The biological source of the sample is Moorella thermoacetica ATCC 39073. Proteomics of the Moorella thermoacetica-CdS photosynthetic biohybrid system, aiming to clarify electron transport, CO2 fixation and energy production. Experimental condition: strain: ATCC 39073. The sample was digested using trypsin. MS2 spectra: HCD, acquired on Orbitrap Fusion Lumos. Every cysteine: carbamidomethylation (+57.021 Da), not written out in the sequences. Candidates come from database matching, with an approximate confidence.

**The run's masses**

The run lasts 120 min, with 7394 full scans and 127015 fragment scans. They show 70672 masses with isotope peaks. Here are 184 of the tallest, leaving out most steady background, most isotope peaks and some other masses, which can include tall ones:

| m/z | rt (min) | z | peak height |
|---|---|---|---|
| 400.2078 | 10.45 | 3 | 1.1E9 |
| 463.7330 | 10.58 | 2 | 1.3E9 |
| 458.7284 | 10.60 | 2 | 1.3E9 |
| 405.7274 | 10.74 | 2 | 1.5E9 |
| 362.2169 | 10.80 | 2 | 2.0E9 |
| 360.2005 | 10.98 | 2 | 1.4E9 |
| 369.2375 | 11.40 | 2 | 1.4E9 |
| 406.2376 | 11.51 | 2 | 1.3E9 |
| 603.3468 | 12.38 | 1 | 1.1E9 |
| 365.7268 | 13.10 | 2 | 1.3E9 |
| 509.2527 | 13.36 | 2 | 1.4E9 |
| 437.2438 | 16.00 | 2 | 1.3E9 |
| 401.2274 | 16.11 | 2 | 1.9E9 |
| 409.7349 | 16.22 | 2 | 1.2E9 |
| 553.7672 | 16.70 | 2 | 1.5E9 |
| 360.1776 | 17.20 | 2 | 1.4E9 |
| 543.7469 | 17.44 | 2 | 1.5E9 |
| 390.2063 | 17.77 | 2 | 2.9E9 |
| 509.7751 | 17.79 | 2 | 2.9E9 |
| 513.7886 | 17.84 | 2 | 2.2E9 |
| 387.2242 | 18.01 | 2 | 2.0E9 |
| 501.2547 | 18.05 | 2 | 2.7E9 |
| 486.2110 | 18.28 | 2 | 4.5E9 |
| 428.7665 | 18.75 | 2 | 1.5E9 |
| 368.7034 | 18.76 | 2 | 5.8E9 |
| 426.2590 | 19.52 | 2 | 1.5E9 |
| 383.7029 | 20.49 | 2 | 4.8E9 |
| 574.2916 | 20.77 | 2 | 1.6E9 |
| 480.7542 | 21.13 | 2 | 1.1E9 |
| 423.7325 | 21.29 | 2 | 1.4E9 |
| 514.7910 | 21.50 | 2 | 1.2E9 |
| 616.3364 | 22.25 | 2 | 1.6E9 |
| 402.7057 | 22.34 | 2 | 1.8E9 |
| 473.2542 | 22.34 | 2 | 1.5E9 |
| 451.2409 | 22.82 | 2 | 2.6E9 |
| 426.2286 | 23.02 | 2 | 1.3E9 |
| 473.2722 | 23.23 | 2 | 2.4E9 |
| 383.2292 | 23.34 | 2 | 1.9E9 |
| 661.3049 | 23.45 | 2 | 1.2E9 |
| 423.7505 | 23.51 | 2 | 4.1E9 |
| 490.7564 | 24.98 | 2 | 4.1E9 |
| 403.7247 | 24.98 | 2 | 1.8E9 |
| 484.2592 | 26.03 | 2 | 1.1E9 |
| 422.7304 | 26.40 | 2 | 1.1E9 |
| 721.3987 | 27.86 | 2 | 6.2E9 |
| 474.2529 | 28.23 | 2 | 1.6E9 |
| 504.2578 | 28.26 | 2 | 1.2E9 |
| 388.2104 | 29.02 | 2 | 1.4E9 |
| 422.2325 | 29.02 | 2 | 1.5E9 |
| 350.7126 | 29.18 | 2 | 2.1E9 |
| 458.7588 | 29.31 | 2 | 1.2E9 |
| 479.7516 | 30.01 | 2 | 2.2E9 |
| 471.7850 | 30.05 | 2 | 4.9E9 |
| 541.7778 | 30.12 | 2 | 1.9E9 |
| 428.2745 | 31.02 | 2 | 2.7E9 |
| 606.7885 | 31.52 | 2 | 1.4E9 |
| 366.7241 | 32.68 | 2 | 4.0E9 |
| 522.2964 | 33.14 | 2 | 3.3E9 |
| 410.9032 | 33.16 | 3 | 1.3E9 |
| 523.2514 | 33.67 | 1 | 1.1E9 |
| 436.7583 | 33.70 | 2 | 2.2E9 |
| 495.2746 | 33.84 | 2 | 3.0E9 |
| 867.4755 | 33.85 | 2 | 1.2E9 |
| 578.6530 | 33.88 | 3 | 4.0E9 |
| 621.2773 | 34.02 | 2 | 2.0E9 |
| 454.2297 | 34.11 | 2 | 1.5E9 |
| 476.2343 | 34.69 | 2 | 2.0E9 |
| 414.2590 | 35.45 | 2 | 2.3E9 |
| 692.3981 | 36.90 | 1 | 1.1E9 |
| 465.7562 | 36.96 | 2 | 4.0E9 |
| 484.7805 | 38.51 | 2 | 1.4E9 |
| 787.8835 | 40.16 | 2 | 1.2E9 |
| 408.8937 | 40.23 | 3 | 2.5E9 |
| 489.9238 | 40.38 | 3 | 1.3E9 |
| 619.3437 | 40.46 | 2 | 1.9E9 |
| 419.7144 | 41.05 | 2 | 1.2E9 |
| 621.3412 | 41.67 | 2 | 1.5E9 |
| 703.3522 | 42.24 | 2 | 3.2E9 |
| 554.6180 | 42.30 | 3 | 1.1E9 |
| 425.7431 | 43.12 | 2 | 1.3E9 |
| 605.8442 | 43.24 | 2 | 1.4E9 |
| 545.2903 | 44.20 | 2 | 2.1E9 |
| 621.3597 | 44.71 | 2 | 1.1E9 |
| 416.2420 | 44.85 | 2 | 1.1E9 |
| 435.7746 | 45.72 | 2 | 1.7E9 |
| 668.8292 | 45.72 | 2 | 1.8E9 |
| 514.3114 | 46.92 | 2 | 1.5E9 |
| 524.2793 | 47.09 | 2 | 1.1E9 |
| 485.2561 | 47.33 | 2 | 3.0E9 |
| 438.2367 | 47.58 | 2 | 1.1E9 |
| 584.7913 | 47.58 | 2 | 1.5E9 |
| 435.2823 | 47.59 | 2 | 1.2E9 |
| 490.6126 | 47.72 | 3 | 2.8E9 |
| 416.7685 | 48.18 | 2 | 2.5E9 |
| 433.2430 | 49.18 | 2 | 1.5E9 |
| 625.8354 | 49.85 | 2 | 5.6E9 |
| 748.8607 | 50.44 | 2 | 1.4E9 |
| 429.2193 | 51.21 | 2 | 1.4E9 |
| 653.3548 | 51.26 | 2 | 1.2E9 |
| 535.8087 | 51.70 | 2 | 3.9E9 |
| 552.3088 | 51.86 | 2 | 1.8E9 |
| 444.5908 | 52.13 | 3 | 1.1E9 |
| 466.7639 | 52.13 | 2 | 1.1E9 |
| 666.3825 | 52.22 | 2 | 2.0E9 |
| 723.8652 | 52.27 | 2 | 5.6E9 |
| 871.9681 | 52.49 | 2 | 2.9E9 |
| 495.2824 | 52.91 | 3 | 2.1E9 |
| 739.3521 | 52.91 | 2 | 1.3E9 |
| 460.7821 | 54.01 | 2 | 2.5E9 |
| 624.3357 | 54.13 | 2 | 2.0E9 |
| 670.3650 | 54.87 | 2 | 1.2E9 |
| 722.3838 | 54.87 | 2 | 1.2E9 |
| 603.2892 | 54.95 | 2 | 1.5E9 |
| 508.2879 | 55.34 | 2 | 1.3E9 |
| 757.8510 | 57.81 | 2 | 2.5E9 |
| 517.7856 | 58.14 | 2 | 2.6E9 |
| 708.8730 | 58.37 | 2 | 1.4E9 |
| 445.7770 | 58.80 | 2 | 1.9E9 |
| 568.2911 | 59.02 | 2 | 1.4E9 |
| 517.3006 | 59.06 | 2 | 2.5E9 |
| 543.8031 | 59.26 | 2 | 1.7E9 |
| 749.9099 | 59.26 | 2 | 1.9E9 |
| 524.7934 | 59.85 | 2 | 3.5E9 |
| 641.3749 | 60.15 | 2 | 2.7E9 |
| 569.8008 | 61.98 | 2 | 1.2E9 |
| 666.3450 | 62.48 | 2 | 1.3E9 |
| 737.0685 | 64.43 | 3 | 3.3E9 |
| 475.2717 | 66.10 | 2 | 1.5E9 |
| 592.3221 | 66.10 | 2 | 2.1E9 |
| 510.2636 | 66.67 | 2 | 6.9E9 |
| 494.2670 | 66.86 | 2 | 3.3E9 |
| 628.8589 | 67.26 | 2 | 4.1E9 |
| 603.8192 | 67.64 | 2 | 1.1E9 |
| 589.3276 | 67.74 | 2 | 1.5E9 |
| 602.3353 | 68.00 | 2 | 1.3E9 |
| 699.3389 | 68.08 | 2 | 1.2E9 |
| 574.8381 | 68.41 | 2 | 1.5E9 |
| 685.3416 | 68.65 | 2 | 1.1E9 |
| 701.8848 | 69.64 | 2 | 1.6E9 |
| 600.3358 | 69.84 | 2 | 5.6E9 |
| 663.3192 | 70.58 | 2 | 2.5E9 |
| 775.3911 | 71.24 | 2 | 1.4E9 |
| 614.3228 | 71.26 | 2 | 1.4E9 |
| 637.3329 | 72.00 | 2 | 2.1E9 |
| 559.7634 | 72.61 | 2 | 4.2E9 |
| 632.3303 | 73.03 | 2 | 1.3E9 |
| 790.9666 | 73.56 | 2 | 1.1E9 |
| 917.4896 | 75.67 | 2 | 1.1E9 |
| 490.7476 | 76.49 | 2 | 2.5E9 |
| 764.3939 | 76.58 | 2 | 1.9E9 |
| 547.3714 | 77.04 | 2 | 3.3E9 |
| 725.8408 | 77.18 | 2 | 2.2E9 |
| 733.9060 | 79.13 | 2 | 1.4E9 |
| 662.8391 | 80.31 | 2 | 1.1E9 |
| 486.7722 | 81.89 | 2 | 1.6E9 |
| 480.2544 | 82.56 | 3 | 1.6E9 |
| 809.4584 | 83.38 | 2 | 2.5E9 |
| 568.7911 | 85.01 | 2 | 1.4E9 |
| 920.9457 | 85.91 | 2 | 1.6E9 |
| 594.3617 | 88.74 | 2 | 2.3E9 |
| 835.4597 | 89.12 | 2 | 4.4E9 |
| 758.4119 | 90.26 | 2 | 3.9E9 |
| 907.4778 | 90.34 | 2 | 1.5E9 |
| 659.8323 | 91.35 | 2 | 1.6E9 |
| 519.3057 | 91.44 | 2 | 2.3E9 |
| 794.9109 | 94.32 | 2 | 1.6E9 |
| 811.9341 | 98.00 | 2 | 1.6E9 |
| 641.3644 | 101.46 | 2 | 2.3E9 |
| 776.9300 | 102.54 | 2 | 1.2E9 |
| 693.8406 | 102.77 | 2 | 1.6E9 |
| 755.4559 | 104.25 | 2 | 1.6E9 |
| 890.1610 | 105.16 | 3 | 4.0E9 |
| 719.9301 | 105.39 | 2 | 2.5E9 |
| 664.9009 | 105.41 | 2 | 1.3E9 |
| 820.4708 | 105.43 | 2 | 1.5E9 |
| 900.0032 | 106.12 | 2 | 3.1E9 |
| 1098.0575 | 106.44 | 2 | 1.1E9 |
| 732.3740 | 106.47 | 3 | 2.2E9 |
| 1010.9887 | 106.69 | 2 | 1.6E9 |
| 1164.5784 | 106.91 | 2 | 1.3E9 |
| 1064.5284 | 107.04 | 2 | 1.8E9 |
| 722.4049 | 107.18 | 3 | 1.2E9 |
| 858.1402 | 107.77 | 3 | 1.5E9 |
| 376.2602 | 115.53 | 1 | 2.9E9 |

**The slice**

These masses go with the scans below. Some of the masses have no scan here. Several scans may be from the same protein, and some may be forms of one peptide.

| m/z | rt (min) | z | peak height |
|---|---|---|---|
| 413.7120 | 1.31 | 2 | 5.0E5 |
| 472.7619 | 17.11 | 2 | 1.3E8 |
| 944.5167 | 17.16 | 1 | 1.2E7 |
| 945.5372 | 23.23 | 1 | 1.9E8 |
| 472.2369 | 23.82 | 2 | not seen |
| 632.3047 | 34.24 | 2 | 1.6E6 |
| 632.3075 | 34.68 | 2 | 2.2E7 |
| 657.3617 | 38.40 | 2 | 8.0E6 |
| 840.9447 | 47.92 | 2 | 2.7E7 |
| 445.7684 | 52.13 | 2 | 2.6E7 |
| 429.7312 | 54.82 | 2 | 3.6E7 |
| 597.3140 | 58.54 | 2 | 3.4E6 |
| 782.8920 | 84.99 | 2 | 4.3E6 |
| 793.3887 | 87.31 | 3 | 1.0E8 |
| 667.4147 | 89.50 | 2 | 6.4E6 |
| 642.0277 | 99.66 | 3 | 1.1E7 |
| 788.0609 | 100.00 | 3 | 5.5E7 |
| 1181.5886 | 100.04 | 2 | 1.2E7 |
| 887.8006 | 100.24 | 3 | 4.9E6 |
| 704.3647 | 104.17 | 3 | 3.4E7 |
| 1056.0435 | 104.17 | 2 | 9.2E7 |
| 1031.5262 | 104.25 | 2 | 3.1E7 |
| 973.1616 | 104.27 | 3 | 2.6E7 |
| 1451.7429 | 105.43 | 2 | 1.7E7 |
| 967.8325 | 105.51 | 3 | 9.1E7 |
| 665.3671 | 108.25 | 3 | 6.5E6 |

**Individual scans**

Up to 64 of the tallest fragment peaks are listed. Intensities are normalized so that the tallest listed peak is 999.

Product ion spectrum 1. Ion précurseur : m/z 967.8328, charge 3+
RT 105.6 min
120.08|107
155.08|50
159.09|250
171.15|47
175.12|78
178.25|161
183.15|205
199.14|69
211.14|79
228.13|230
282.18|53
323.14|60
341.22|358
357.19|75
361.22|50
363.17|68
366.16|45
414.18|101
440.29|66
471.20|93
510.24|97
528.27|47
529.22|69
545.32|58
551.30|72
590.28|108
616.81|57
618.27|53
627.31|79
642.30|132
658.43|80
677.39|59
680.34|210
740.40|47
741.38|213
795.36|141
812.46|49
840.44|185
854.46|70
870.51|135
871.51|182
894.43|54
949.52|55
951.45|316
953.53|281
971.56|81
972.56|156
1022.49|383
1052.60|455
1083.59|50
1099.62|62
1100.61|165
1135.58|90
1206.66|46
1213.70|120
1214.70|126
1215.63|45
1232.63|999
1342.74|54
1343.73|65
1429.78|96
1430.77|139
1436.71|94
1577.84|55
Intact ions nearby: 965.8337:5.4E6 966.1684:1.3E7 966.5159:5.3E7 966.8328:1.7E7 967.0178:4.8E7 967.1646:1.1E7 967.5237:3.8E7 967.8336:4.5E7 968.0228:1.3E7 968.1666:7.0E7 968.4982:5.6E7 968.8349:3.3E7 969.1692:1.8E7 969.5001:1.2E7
Call: VVLPMHYLVPGMQGFPIAGVDEFTAGR
Estimated confidence: 0.99
Source protein: Zn-dependent hydrolases of the beta-lactamase fold protein (Moth_0731, Q2RKJ0)
Labelled peaks:
mz,ion
175.12,y1
551.30,y5
680.34,y6
795.36,y7
894.43,y8
951.45,y9
1022.49,y10
1135.58,y11
1232.63,y12
616.81,y12^2+
1436.71,y14
199.14,b2
677.39,b6
840.44,b7
953.53,b8
1052.60,b9
1206.66,b11
171.15,a2
155.08,PG internal
183.15,LP-CO internal
211.14,LP internal
228.13,AGV internal
282.18,PIA internal
341.22,IAGV internal
366.16,PMH internal
471.20,PGMQG internal
529.22,PMHY internal
618.27,PGMQGF internal
642.30,PMHYL internal
741.38,PMHYLV internal
120.08,F immonium
Probably co-isolated: GIWFSELQTPDLAISVR [z=2] - b3 357.19, y8 870.51, y9 971.56, y10 1099.62

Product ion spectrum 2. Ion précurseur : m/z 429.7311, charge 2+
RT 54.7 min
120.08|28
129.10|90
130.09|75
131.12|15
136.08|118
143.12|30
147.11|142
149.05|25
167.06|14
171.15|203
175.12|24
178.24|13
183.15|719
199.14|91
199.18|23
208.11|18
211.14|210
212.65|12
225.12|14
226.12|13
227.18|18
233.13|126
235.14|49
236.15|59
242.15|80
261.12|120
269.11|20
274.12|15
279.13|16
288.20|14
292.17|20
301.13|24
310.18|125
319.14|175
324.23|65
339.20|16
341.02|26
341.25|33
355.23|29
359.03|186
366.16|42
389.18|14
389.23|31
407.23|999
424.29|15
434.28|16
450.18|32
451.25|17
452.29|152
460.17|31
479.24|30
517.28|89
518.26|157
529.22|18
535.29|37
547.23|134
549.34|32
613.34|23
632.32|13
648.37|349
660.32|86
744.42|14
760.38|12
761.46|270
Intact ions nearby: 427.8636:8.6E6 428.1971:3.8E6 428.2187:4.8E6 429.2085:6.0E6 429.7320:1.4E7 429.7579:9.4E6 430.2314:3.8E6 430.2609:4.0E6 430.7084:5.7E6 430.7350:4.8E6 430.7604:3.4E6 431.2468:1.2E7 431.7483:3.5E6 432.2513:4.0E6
Call: VVLPMHY
Estimated confidence: 0.55
Source protein: Zn-dependent hydrolases of the beta-lactamase fold protein (Moth_0731, Q2RKJ0), if the peptide is right
Labelled peaks:
mz,ion
319.14,y2
450.18,y3
547.23,y4
274.12,y4^2+
660.32,y5
199.14,b2
301.13,y2-H2O
529.22,y4-H2O
171.15,a2
136.08,Y immonium

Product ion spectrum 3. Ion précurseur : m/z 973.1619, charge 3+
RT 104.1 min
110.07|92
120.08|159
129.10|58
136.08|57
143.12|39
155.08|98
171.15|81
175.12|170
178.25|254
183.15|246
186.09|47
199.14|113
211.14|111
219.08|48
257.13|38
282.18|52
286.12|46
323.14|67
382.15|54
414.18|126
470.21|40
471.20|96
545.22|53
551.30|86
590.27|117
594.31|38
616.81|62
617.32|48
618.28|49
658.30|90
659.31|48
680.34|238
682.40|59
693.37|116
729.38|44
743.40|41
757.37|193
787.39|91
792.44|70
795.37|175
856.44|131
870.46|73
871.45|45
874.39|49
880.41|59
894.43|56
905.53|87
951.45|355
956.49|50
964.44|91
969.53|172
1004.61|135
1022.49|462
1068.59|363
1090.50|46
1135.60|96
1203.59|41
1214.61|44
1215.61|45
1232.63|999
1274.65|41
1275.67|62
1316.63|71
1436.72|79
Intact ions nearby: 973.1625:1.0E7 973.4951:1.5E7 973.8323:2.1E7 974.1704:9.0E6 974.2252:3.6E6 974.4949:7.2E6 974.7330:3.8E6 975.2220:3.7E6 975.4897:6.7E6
Against scan 1, the neutral mass is about 15.99 Da heavier. Recurring here: scan 1's y6, y7, y8, y9, y10, y12, y12^2+ and y14. Shifted by that mass: that scan's b6 to 693.37, b7 to 856.44, b8 to 969.53, b9 to 1068.59.
Call: VVLPM[+15.9949]HYLVPGMQGFPIAGVDEFTAGR
Estimated confidence: 0.99
Source protein: Zn-dependent hydrolases of the beta-lactamase fold protein (Moth_0731, Q2RKJ0)
Labelled peaks:
mz,ion
175.12,y1
551.30,y5
680.34,y6
795.37,y7
894.43,y8
951.45,y9
1022.49,y10
1232.63,y12
616.81,y12^2+
1436.72,y14
199.14,b2
693.37,b6
856.44,b7
969.53,b8
1068.59,b9
1214.61,y12-H2O
792.44,b7-CH4SO
905.53,b8-CH4SO
171.15,a2
155.08,PG internal
183.15,LP-CO internal
186.09,QG internal
211.14,LP internal
282.18,PIA internal
286.12,PGM internal
382.15,PM[+15.9949]H internal
414.18,PGMQ internal
471.20,PGMQG internal
545.22,PM[+15.9949]HY internal
618.28,PGMQGF internal
757.37,PM[+15.9949]HYLV internal
110.07,H immonium
120.08,F immonium
136.08,Y immonium
1215.61,y12-H2O M+1

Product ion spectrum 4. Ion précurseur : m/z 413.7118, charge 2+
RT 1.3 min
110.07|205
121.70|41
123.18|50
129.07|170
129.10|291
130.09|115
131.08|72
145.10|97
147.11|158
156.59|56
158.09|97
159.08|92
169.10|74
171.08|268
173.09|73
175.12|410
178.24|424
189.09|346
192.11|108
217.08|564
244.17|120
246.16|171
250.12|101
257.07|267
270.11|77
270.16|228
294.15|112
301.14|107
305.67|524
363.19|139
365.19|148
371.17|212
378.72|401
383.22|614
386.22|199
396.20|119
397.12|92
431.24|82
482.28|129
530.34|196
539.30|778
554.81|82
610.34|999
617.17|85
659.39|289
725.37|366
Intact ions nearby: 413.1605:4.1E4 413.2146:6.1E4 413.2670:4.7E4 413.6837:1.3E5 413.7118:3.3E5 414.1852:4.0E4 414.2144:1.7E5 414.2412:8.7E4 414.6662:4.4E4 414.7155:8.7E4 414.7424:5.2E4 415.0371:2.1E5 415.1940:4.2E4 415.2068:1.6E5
Call: TDAGVHAR
Estimated confidence: 0.99
Source protein: tRNA pseudouridine synthase A (truA, Q2RFT1)
Labelled peaks:
mz,ion
175.12,y1
246.16,y2
383.22,y3
482.28,y4
539.30,y5
270.16,y5^2+
610.34,y6
305.67,y6^2+
725.37,y7
363.19,y7^2+
217.08,b2
158.09,y1-NH3
270.11,b3-H2O
189.09,a2
129.07,AG internal
294.15,GVH internal
365.19,AGVH internal
110.07,H immonium

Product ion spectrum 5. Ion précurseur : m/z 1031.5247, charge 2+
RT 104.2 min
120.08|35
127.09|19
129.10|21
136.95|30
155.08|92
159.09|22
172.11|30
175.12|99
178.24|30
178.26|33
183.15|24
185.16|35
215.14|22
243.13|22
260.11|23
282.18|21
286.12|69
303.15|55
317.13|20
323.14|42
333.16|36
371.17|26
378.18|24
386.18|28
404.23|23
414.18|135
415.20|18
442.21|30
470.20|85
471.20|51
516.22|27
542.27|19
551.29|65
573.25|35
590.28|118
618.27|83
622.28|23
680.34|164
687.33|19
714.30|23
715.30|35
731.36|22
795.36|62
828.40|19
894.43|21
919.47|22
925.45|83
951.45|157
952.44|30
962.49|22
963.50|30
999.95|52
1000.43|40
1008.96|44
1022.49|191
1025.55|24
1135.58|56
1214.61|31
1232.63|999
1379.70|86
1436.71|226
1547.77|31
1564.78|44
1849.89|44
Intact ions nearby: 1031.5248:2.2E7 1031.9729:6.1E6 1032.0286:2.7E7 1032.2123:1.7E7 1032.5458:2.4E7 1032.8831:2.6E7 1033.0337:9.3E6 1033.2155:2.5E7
Against scan 1, the neutral mass is about 839.44 Da lighter. The peaks in common include that scan's y6, y7, y8, y9, y10, y11, y12 and y14.
Call: LVPGMQGFPIAGVDEFTAGR
Estimated confidence: 0.99
Source protein: Zn-dependent hydrolases of the beta-lactamase fold protein (Moth_0731, Q2RKJ0)
Labelled peaks:
mz,ion
175.12,y1
404.23,y4
551.29,y5
680.34,y6
795.36,y7
894.43,y8
951.45,y9
1022.49,y10
1135.58,y11
1232.63,y12
1379.70,y13
1436.71,y14
1564.78,y15
1849.89,y18
925.45,y18^2+
1214.61,y12-H2O
185.16,a2
127.09,PG-CO internal
155.08,PG internal
260.11,MQ internal
282.18,PIA internal
286.12,PGM internal
317.13,GMQ internal
333.16,QGF internal
414.18,PGMQ internal
471.20,PGMQG internal
618.27,PGMQGF internal
120.08,F immonium

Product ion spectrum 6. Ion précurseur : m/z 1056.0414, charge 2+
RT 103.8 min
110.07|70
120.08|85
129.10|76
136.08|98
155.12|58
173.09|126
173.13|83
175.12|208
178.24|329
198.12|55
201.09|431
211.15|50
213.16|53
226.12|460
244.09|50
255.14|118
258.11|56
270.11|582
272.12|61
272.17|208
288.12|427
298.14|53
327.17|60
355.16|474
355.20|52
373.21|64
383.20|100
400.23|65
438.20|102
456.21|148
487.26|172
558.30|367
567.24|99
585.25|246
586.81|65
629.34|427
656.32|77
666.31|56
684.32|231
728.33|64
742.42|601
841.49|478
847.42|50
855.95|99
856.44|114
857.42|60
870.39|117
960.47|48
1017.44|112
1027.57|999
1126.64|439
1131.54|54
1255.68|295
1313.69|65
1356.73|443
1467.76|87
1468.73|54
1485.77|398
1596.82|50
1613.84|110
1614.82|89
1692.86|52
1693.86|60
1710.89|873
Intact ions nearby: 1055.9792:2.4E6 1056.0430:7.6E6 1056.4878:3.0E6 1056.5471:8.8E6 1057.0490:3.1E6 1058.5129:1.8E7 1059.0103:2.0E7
Call: AESLPQETEVWVLAASQPR
Estimated confidence: 0.99
Source protein: Zn-dependent hydrolases of the beta-lactamase fold protein (Moth_0731, Q2RKJ0)
Labelled peaks:
mz,ion
175.12,y1
272.17,y2
400.23,y3
487.26,y4
558.30,y5
629.34,y6
742.42,y7
841.49,y8
1027.57,y9
1126.64,y10
1255.68,y11
1356.73,y12
1485.77,y13
1613.84,y14
1710.89,y15
855.95,y15^2+
201.09,b2
288.12,b3
255.14,y2-NH3
1467.76,y13-H2O
1468.73,y13-NH3
1596.82,y14-NH3
1692.86,y15-H2O
270.11,b3-H2O
383.20,b4-H2O
1693.86,b16-H2O
173.09,a2
198.12,PQ-CO internal
211.15,LP internal
213.16,VL internal
226.12,PQ internal
258.11,QE internal
355.16,PQE internal
456.21,PQET internal
585.25,PQETE internal
684.32,PQETEV internal
856.44,y15^2+ M+1

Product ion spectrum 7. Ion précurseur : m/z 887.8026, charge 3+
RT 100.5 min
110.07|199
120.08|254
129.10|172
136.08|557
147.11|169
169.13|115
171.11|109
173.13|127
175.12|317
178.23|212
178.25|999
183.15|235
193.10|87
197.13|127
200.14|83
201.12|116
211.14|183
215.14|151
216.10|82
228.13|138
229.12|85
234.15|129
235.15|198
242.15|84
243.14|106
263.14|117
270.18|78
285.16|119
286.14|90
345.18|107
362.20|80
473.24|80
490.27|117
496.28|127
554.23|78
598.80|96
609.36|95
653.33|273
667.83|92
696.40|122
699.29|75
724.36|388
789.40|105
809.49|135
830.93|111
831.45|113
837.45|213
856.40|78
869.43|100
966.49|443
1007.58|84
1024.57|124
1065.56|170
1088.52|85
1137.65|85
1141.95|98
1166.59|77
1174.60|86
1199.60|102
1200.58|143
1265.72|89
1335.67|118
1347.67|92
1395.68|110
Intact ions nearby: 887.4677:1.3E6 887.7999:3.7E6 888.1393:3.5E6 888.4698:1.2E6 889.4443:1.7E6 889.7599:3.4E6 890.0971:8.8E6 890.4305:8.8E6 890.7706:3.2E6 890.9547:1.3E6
Call: LPPTSLSLQSLQDNTVEIAYQQSK with an M+1 precursor
Estimated confidence: 0.90
Source protein: Beta sliding clamp (Moth_0003, Q2RMJ6)
Labelled peaks:
mz,ion
147.11,y1
234.15,y2
362.20,y3
490.27,y4
653.33,y5
724.36,y6
837.45,y7
966.49,y8
1065.56,y9
1166.59,y10
1395.68,y12
211.14,b2
496.28,b5
609.36,b6
696.40,b7
809.49,b8
1024.57,b10
1137.65,b11
1265.72,b12
129.10,y1-H2O
345.18,y3-NH3
473.24,y4-NH3
183.15,a2
173.13,SL-CO internal
201.12,SL internal
215.14,EI-CO internal
216.10,QS internal
229.12,VE internal
242.15,LQ internal
243.14,EI internal
286.14,PTS internal
136.08,Y immonium

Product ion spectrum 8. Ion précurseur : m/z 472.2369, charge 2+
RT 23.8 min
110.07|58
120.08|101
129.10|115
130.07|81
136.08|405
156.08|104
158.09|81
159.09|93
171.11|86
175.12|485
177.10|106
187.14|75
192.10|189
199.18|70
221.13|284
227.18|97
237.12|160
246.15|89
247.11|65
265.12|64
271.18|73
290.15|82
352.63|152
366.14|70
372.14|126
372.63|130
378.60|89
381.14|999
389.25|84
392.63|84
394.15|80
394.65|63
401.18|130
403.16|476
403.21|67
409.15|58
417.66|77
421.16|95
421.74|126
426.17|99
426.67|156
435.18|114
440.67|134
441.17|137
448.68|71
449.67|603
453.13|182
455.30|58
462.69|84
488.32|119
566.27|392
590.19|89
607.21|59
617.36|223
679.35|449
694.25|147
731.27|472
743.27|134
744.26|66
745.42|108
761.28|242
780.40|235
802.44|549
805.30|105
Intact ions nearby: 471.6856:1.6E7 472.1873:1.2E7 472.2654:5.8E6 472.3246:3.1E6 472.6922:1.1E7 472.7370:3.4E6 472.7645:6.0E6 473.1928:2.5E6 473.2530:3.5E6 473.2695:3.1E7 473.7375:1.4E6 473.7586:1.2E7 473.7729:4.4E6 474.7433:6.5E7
Call: YTIYNNR
Estimated confidence: 0.99
Source protein: tRNA pseudouridine synthase A (truA, Q2RFT1)
Labelled peaks:
mz,ion
175.12,y1
403.21,y3
566.27,y4
679.35,y5
780.40,y6
265.12,b2
158.09,y1-NH3
247.11,b2-H2O
237.12,a2
136.08,Y immonium

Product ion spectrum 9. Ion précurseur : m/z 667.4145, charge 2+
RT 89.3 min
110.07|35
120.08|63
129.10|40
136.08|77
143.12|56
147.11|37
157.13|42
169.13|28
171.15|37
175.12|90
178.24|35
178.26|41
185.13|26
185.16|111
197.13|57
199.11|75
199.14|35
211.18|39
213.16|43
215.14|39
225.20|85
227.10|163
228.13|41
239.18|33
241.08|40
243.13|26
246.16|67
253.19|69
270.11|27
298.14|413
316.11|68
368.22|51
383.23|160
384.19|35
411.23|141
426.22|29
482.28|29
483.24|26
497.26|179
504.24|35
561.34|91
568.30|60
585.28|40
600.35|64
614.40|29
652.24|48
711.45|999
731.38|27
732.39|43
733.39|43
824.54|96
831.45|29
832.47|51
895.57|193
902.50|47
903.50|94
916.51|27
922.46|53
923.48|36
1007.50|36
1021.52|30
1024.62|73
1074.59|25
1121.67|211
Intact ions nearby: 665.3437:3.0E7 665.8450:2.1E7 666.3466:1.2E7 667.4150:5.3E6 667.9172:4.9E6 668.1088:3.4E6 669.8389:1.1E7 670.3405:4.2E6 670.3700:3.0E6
Call: LVPEAIPAILAAR
Estimated confidence: 0.99
Source protein: tRNA pseudouridine synthase A (truA, Q2RFT1)
Labelled peaks:
mz,ion
175.12,y1
246.16,y2
614.40,y6
711.45,y7
824.54,y8
895.57,y9
1024.62,y10
1121.67,y11
561.34,y11^2+
213.16,b2
185.16,a2
298.14,PEA internal
411.23,PEAI internal

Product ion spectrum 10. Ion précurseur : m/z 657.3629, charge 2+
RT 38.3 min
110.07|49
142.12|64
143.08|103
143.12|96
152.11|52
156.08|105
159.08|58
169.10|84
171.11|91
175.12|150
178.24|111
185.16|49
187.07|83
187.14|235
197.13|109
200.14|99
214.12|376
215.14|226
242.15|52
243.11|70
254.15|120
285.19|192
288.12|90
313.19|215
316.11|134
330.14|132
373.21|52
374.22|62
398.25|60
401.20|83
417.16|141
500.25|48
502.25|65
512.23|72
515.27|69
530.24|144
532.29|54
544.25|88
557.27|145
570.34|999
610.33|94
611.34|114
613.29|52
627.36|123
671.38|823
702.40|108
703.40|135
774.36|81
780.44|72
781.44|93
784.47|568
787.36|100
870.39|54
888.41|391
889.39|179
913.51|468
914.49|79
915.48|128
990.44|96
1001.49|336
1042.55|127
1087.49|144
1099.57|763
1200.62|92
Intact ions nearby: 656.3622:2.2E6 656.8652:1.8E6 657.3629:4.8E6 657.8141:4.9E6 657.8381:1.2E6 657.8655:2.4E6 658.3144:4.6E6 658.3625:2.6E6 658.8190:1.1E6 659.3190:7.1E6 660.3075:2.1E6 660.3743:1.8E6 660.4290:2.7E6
Call: LTGEEITPVAAGR
Estimated confidence: 0.90
Source protein: tRNA pseudouridine synthase A (truA, Q2RFT1)
Labelled peaks:
mz,ion
175.12,y1
374.22,y4
570.34,y6
671.38,y7
784.47,y8
913.51,y9
1042.55,y10
1099.57,y11
1200.62,y12
215.14,b2
401.20,b4
530.24,b5
197.13,b2-H2O
254.15,b3-H2O
512.23,b5-H2O
187.14,a2
373.21,a4
143.08,AA internal
143.12,VA-CO internal
159.08,TG internal
171.11,VA internal
187.07,GE internal
242.15,VAA internal
288.12,TGE internal
316.11,GEE internal
417.16,TGEE internal

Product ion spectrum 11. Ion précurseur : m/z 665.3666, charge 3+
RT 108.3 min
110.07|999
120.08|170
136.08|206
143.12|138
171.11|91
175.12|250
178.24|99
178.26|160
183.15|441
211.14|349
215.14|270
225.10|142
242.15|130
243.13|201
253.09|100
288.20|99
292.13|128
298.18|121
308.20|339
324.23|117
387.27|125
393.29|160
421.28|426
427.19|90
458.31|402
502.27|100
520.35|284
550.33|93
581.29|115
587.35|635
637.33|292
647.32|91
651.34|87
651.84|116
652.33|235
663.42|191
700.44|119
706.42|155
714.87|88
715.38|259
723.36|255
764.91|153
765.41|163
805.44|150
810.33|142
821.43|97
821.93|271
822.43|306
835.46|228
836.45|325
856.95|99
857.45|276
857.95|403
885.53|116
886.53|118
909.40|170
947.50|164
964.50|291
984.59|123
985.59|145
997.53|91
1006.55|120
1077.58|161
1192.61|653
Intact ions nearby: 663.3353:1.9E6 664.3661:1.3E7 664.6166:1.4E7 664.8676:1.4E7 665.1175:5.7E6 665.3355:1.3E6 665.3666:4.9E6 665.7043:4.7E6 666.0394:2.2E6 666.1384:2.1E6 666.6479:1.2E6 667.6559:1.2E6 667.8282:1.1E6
Call: GIAYVATAGLAGILAAAFGMR
Estimated confidence: 0.90
Source protein: NADH-quinone oxidoreductase subunit N (nuoN, Q2RJT7)
Labelled peaks:
mz,ion
175.12,y1
581.29,y5
652.33,y6
723.36,y7
836.45,y8
1006.55,y10
1077.58,y11
171.11,b2
242.15,b3
143.12,a2
120.08,F immonium
136.08,Y immonium

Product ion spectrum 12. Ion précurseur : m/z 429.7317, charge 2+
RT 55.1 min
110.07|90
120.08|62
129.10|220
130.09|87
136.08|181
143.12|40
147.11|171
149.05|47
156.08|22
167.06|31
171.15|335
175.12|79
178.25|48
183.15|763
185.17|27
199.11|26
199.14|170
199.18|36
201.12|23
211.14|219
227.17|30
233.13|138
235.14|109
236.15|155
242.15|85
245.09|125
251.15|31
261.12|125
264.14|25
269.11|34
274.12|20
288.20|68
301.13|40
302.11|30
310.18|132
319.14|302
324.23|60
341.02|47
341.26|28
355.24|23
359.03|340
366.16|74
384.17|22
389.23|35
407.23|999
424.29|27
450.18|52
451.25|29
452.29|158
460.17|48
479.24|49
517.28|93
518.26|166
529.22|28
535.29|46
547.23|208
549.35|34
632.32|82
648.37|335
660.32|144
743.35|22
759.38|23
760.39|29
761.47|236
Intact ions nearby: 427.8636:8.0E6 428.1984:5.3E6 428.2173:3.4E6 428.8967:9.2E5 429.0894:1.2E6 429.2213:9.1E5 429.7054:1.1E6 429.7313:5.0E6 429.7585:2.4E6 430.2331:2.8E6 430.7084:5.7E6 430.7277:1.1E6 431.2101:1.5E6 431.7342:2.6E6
Call: VVLPMHY
Estimated confidence: 0.99
Source protein: Zn-dependent hydrolases of the beta-lactamase fold protein (Moth_0731, Q2RKJ0)
Labelled peaks:
mz,ion
319.14,y2
450.18,y3
547.23,y4
274.12,y4^2+
660.32,y5
759.38,y6
199.14,b2
301.13,y2-H2O
529.22,y4-H2O
171.15,a2
366.16,PMH internal
479.24,LPMH internal
110.07,H immonium
136.08,Y immonium

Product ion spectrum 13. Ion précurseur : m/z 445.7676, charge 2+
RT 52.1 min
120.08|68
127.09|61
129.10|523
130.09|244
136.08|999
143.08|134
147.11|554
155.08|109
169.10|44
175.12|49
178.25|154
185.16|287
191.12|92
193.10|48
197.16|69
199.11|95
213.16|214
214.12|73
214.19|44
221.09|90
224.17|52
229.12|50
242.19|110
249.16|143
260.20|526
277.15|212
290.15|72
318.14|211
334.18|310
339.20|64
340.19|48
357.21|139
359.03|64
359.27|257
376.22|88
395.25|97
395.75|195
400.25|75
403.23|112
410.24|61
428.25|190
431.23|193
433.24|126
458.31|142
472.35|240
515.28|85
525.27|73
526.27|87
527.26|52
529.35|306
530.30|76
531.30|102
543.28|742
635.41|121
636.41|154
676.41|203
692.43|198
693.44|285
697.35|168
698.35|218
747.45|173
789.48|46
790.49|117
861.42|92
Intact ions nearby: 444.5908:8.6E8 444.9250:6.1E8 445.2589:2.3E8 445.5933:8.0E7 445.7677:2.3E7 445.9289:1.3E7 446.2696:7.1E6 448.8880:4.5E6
Call: AAAFAALVR with an M+1 precursor
Estimated confidence: 0.85
Source protein: NADH-quinone oxidoreductase subunit N (nuoN, Q2RJT7)
Labelled peaks:
mz,ion
175.12,y1
458.31,y4
529.35,y5
676.41,y6
747.45,y7
143.08,b2
214.12,b3
120.08,F immonium

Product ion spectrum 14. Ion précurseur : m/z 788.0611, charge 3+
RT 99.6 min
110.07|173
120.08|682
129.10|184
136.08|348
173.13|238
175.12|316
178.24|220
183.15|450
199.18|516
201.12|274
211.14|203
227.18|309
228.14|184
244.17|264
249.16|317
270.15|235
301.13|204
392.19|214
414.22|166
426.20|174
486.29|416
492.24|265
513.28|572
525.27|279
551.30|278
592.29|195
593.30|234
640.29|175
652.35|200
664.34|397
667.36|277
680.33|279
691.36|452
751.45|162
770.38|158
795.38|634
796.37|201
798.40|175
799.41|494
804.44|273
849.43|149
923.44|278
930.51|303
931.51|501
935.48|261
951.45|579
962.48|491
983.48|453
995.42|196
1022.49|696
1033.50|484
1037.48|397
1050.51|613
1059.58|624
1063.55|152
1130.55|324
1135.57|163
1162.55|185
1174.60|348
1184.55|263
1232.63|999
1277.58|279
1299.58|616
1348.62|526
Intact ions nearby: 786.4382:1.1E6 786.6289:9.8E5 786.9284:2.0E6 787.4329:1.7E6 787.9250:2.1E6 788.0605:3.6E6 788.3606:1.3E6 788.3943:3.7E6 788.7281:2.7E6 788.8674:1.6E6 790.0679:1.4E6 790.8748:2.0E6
Compared with scan 5, this peptide measures about 300.13 Da heavier. The peaks in common include that scan's y1, y5, y6, y9, y10, y11 and y12.
Call: HYLVPGMQGFPIAGVDEFTAGR
Estimated confidence: 0.99
Source protein: Zn-dependent hydrolases of the beta-lactamase fold protein (Moth_0731, Q2RKJ0)
Labelled peaks:
mz,ion
175.12,y1
551.30,y5
680.33,y6
951.45,y9
1022.49,y10
1135.57,y11
1232.63,y12
301.13,b2
513.28,b4
667.36,b6
798.40,b7
983.48,b9
492.24,b9^2+
1130.55,b10
228.14,AGV internal
110.07,H immonium
120.08,F immonium
136.08,Y immonium

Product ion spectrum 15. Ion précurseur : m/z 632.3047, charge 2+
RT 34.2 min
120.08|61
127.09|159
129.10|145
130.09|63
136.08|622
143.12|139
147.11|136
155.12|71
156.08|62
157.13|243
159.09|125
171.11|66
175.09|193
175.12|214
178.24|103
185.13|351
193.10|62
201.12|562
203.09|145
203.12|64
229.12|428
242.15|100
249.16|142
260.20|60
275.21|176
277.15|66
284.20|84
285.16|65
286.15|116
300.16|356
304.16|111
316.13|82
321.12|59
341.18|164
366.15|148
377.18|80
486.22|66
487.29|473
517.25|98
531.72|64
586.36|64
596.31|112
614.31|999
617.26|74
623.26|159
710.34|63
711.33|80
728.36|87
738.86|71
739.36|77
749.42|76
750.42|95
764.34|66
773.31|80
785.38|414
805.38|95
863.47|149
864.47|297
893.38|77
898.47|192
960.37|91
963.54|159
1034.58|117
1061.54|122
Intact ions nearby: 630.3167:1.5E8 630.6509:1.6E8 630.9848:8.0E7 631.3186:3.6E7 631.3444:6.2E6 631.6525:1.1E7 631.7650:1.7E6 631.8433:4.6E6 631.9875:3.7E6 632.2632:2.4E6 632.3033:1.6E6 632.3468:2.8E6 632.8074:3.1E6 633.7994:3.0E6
Call: AMYLGNPPEGSK
Estimated confidence: 0.99
Source protein: NADH-quinone oxidoreductase subunit N (nuoN, Q2RJT7)
Labelled peaks:
mz,ion
147.11,y1
614.31,y6
728.36,y7
785.38,y8
898.47,y9
1061.54,y10
203.09,b2
366.15,b3
129.10,y1-H2O
130.09,y1-NH3
596.31,y6-H2O
711.33,y7-NH3
175.09,a2
285.16,LGN internal
136.08,Y immonium

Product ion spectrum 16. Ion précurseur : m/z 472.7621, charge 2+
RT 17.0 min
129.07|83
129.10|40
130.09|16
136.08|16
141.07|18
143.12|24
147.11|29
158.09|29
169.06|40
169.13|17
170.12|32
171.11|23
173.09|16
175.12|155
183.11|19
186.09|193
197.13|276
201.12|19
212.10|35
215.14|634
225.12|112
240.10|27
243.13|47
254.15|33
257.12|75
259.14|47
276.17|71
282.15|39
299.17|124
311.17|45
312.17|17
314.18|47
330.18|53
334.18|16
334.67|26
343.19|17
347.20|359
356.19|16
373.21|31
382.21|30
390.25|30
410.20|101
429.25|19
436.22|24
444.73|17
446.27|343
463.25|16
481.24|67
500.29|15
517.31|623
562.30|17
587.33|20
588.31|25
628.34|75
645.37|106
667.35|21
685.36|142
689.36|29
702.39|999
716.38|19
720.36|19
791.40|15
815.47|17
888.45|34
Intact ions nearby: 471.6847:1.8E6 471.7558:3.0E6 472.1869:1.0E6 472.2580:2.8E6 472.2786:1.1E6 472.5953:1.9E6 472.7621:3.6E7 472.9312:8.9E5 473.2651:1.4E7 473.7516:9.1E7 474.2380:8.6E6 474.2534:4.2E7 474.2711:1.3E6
Call: EIGQAVATR
Estimated confidence: 0.99
Source protein: NADH-quinone oxidoreductase subunit N (nuoN, Q2RJT7)
Labelled peaks:
mz,ion
175.12,y1
276.17,y2
347.20,y3
446.27,y4
517.31,y5
645.37,y6
702.39,y7
815.47,y8
243.13,b2
158.09,y1-NH3
259.14,y2-NH3
330.18,y3-NH3
429.25,y4-NH3
500.29,y5-NH3
628.34,y6-NH3
314.18,y6-H2O^2+
685.36,y7-NH3
343.19,y7-NH3^2+
225.12,b2-H2O
282.15,b3-H2O
410.20,b4-H2O
481.24,b5-H2O
215.14,a2
143.12,IG-CO internal
171.11,IG internal
173.09,AT internal
186.09,GQ internal
257.12,GQA internal
299.17,IGQ internal
356.19,GQAV internal

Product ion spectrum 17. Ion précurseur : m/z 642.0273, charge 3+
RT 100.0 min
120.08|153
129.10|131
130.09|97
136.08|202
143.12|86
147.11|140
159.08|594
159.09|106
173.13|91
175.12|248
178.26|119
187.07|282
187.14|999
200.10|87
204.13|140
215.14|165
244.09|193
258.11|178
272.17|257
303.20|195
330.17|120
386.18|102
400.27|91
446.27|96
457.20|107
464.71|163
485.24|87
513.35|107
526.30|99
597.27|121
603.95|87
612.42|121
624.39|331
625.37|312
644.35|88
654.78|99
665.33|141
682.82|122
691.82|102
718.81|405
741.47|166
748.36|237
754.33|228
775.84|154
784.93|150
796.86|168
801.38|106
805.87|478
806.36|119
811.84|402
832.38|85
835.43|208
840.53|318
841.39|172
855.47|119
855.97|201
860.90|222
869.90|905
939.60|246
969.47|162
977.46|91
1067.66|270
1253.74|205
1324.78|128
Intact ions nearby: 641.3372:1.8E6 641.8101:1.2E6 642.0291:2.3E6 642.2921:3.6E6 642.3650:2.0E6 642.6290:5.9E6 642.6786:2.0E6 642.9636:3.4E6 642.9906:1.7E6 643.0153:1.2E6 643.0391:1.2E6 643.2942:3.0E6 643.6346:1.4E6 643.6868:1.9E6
Call: TIDAAQAWQVVEVLKPR
Estimated confidence: 0.99
Source protein: Zn-dependent hydrolases of the beta-lactamase fold protein (Moth_0731, Q2RKJ0)
Labelled peaks:
mz,ion
175.12,y1
272.17,y2
400.27,y3
513.35,y4
612.42,y5
741.47,y6
840.53,y7
939.60,y8
1067.66,y9
1253.74,y10
1324.78,y11
855.47,y15^2+
215.14,b2
330.17,b3
187.14,a2
258.11,DAA internal
159.09,W immonium
855.97,y15^2+ M+1

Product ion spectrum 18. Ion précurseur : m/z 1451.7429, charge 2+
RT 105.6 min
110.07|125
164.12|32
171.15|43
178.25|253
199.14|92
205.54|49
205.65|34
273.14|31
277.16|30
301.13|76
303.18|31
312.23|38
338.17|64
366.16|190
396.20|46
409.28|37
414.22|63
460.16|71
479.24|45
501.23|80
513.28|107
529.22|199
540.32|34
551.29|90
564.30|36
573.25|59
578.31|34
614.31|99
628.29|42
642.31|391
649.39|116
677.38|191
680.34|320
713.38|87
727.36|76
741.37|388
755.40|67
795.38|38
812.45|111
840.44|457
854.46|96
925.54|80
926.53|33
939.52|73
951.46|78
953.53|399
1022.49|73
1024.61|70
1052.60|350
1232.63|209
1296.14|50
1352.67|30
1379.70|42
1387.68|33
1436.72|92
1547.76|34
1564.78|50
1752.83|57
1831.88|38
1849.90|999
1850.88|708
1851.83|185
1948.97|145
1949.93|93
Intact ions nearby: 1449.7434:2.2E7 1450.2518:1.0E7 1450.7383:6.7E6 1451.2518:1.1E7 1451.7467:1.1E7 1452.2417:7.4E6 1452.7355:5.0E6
Call: VVLPMHYLVPGMQGFPIAGVDEFTAGR with an M+1 precursor
Estimated confidence: 0.99
Source protein: Zn-dependent hydrolases of the beta-lactamase fold protein (Moth_0731, Q2RKJ0)
Labelled peaks:
mz,ion
303.18,y3
551.29,y5
680.34,y6
795.38,y7
951.46,y9
1022.49,y10
1232.63,y12
1379.70,y13
1436.72,y14
1564.78,y15
1752.83,y17
1849.90,y18
1948.97,y19
199.14,b2
312.23,b3
409.28,b4
540.32,b5
677.38,b6
840.44,b7
953.53,b8
1052.60,b9
1547.76,y15-NH3
1831.88,y18-H2O
171.15,a2
649.39,a6
812.45,a7
1024.61,a9
273.14,HY-CO internal
277.16,YL internal
301.13,HY internal
366.16,PMH internal
414.22,HYL internal
479.24,LPMH internal
513.28,HYLV internal
529.22,PMHY internal
642.31,PMHYL internal
741.37,PMHYLV internal
110.07,H immonium

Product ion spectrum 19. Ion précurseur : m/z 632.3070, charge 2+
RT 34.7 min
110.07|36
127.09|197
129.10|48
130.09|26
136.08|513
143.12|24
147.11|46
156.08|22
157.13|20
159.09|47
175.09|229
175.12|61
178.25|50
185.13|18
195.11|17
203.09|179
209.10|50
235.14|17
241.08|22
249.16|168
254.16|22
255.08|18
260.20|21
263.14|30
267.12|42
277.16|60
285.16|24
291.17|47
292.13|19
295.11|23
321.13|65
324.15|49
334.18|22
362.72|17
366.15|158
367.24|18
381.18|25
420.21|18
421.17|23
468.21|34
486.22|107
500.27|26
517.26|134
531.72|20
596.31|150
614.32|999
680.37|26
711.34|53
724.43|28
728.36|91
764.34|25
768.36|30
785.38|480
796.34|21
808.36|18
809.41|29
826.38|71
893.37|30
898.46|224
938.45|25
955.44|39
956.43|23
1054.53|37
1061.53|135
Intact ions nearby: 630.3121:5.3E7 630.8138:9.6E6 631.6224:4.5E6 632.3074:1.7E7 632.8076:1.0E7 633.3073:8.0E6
The same precursor as scan 15 and at about the same time. The peaks in common include that scan's b2, b3, y1, y6, y7, y8, y9 and y10.
Call: AMYLGNPPEGSK
Estimated confidence: 0.99
Source protein: NADH-quinone oxidoreductase subunit N (nuoN, Q2RJT7)
Labelled peaks:
mz,ion
147.11,y1
291.17,y3
420.21,y4
517.26,y5
614.32,y6
728.36,y7
785.38,y8
898.46,y9
1061.53,y10
203.09,b2
366.15,b3
129.10,y1-H2O
130.09,y1-NH3
596.31,y6-H2O
768.36,y8-NH3
955.44,b9-H2O
956.43,b9-NH3
175.09,a2
195.11,PP internal
249.16,YL-CO internal
267.12,MY-CO internal
277.16,YL internal
285.16,LGN internal
295.11,MY internal
324.15,PPE internal
334.18,YLG internal
381.18,PPEG internal
468.21,PPEGS internal
136.08,Y immonium

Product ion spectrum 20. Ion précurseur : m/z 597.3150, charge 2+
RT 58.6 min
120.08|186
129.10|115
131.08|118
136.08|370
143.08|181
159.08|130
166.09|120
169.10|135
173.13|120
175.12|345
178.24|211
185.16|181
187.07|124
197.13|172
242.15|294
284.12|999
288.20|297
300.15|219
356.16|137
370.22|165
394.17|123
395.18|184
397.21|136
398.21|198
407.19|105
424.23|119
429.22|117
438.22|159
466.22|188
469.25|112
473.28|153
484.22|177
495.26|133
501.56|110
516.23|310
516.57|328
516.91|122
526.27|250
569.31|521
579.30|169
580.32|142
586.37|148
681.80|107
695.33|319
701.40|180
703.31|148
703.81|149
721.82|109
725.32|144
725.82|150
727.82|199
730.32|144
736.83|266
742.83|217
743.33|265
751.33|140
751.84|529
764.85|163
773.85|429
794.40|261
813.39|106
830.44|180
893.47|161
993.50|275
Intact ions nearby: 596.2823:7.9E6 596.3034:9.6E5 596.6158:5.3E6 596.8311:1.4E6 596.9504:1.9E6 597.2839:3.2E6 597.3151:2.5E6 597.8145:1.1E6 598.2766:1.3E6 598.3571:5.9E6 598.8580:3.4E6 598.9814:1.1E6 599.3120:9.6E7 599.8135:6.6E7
Call: VTYEDIGGLAR
Estimated confidence: 0.90
Source protein: AAA family ATPase, CDC48 subfamily (Moth_1594, Q2RI39)
Labelled peaks:
mz,ion
175.12,y1
473.28,y5
586.37,y6
830.44,y8
993.50,y9
173.13,a2
136.08,Y immonium
Probably co-isolated: GEIVVDEYLR [z=2] - b2 187.07, y2 288.20, b3 300.15, y5 695.33, y6 794.40, y7 893.47

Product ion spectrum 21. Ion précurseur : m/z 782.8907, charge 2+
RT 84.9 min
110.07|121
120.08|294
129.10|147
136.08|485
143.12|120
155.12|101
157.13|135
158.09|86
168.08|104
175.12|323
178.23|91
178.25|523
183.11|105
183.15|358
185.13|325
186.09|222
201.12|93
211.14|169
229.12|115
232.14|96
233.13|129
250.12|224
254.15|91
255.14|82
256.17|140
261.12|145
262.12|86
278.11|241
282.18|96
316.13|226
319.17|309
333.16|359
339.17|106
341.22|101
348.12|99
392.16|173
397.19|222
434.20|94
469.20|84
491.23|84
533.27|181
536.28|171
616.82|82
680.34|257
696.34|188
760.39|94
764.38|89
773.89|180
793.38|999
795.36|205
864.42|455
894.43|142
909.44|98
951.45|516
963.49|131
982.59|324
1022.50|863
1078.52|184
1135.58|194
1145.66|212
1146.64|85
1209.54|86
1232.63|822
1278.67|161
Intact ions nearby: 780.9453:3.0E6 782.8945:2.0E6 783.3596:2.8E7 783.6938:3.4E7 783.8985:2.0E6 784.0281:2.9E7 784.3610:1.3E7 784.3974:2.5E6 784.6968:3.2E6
Relative to scan 5, this peptide measures about 497.27 Da lighter. Recurring here: scan 5's y1, y6, y7, y8, y9, y10, y11 and y12.
Call: QGFPIAGVDEFTAGR
Estimated confidence: 0.99
Source protein: Zn-dependent hydrolases of the beta-lactamase fold protein (Moth_0731, Q2RKJ0)
Labelled peaks:
mz,ion
175.12,y1
232.14,y2
680.34,y6
795.36,y7
894.43,y8
951.45,y9
1022.50,y10
1135.58,y11
1232.63,y12
616.82,y12^2+
186.09,b2
333.16,b3
168.08,b2-H2O
316.13,b3-NH3
158.09,a2
773.89,prec-H2O^2+
282.18,PIA internal
341.22,IAGV internal
120.08,F immonium

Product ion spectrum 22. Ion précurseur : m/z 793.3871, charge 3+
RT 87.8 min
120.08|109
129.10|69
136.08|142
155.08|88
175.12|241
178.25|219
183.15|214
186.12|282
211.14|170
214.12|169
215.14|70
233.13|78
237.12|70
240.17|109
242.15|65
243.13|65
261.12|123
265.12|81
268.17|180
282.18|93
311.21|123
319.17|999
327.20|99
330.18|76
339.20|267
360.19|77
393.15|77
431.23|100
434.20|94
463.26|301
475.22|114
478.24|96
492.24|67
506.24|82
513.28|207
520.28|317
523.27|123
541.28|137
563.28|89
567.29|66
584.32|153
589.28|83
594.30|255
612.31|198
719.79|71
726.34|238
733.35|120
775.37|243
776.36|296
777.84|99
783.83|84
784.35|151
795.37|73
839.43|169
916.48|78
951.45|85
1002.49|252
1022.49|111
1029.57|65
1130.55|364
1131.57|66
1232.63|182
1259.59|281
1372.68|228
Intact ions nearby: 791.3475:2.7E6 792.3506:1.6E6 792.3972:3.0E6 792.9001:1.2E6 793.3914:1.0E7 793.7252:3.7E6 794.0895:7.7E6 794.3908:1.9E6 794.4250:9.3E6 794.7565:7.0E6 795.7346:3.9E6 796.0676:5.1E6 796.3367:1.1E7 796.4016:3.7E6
Relative to scan 14, the neutral mass is about 15.98 Da heavier. The peaks in common include scan 14's b4, y1, y9, y10 and y12.
Call: HYLVPGM[+15.9949]QGFPIAGVDEFTAGR
Estimated confidence: 0.80
Source protein: Zn-dependent hydrolases of the beta-lactamase fold protein (Moth_0731, Q2RKJ0), if the peptide is right
Labelled peaks:
mz,ion
175.12,y1
951.45,y9
1022.49,y10
1232.63,y12
513.28,b4
120.08,F immonium
136.08,Y immonium

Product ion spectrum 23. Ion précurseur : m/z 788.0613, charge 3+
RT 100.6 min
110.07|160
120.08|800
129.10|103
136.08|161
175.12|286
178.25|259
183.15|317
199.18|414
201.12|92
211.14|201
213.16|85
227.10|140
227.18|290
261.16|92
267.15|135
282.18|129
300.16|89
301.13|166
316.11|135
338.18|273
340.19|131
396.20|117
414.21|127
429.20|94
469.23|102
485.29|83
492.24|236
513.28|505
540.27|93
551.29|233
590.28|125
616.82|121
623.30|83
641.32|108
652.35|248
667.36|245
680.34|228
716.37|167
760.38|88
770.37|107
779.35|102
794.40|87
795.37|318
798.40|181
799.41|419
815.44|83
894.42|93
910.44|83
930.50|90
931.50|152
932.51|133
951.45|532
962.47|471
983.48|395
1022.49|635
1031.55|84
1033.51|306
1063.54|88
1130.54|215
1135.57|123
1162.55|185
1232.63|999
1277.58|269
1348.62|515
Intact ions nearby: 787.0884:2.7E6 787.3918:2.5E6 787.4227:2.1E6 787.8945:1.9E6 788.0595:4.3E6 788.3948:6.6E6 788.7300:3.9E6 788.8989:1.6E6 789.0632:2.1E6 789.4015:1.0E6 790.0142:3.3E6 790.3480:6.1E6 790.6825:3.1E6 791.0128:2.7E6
Same precursor as scan 14. Recurring here: scan 14's b10, y1, y5, y6, y9, y10, y11 and y12.
Call: HYLVPGMQGFPIAGVDEFTAGR
Estimated confidence: 0.99
Source protein: Zn-dependent hydrolases of the beta-lactamase fold protein (Moth_0731, Q2RKJ0)
Labelled peaks:
mz,ion
175.12,y1
551.29,y5
680.34,y6
795.37,y7
951.45,y9
1022.49,y10
1135.57,y11
1232.63,y12
616.82,y12^2+
301.13,b2
414.21,b3
513.28,b4
667.36,b6
798.40,b7
983.48,b9
492.24,b9^2+
1130.54,b10
396.20,b3-H2O
485.29,a4
183.15,PI-CO internal
211.14,PI internal
213.16,LV internal
282.18,PIA internal
110.07,H immonium
120.08,F immonium
136.08,Y immonium

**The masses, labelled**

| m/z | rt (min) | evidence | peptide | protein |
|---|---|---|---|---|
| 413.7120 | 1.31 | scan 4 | TDAGVHAR | truA |
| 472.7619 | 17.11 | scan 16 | EIGQAVATR | nuoN |
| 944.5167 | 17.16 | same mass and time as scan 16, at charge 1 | EIGQAVATR | nuoN |
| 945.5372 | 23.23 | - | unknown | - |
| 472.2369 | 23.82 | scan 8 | YTIYNNR | truA |
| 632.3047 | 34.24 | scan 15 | AMYLGNPPEGSK | nuoN |
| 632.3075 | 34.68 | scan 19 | AMYLGNPPEGSK | nuoN |
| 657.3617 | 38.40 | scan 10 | LTGEEITPVAAGR | truA |
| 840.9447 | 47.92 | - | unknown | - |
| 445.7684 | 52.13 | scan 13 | AAAFAALVR with an M+1 precursor | nuoN |
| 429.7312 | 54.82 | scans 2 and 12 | VVLPMHY | Zn-dependent hydrolases of the beta-lactamase fold protein (Q2RKJ0) |
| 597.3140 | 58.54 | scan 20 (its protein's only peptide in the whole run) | VTYEDIGGLAR | AAA family ATPase, CDC48 subfamily (Q2RI39) (rests on one peptide) |
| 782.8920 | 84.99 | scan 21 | QGFPIAGVDEFTAGR | Zn-dependent hydrolases of the beta-lactamase fold protein (Q2RKJ0) |
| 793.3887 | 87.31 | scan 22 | HYLVPGM[+15.9949]QGFPIAGVDEFTAGR (uncertain) | Zn-dependent hydrolases of the beta-lactamase fold protein (Q2RKJ0), if the peptide is right |
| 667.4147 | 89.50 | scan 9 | LVPEAIPAILAAR | truA |
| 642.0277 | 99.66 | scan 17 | TIDAAQAWQVVEVLKPR | Zn-dependent hydrolases of the beta-lactamase fold protein (Q2RKJ0) |
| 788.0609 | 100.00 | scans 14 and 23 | HYLVPGMQGFPIAGVDEFTAGR | Zn-dependent hydrolases of the beta-lactamase fold protein (Q2RKJ0) |
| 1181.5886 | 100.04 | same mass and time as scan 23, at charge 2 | HYLVPGMQGFPIAGVDEFTAGR | Zn-dependent hydrolases of the beta-lactamase fold protein (Q2RKJ0) |
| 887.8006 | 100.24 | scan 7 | LPPTSLSLQSLQDNTVEIAYQQSK with an M+1 precursor | Beta sliding clamp (Q2RMJ6) |
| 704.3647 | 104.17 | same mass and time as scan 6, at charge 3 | AESLPQETEVWVLAASQPR | Zn-dependent hydrolases of the beta-lactamase fold protein (Q2RKJ0) |
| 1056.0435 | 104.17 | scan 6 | AESLPQETEVWVLAASQPR | Zn-dependent hydrolases of the beta-lactamase fold protein (Q2RKJ0) |
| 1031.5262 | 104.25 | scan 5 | LVPGMQGFPIAGVDEFTAGR | Zn-dependent hydrolases of the beta-lactamase fold protein (Q2RKJ0) |
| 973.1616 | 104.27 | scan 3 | VVLPM[+15.9949]HYLVPGMQGFPIAGVDEFTAGR | Zn-dependent hydrolases of the beta-lactamase fold protein (Q2RKJ0) |
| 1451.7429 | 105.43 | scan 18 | VVLPMHYLVPGMQGFPIAGVDEFTAGR with an M+1 precursor | Zn-dependent hydrolases of the beta-lactamase fold protein (Q2RKJ0) |
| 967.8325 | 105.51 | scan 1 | VVLPMHYLVPGMQGFPIAGVDEFTAGR | Zn-dependent hydrolases of the beta-lactamase fold protein (Q2RKJ0) |
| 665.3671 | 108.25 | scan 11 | GIAYVATAGLAGILAAAFGMR | nuoN |

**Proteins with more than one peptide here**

- Scans 1, 3, 5, 6, 12, 14, 17, 18, 21 and 23: 7 peptides of Zn-dependent hydrolases of the beta-lactamase fold protein (Moth_0731, Q2RKJ0). These scans cover residues 146-189 and 204-222 of its 223 residues. Scans 2 and 22 may belong here too.
- Scans 4, 8, 9 and 10: 4 peptides of tRNA pseudouridine synthase A (truA, Q2RFT1). These scans cover residues 40-60, 114-120 and 213-225 of its 246 residues.
- Scans 11, 13, 15, 16 and 19: 4 peptides of NADH-quinone oxidoreductase subunit N (nuoN, Q2RJT7). These scans cover residues 34-54, 185-193, 244-252 and 422-433 of its 476 residues.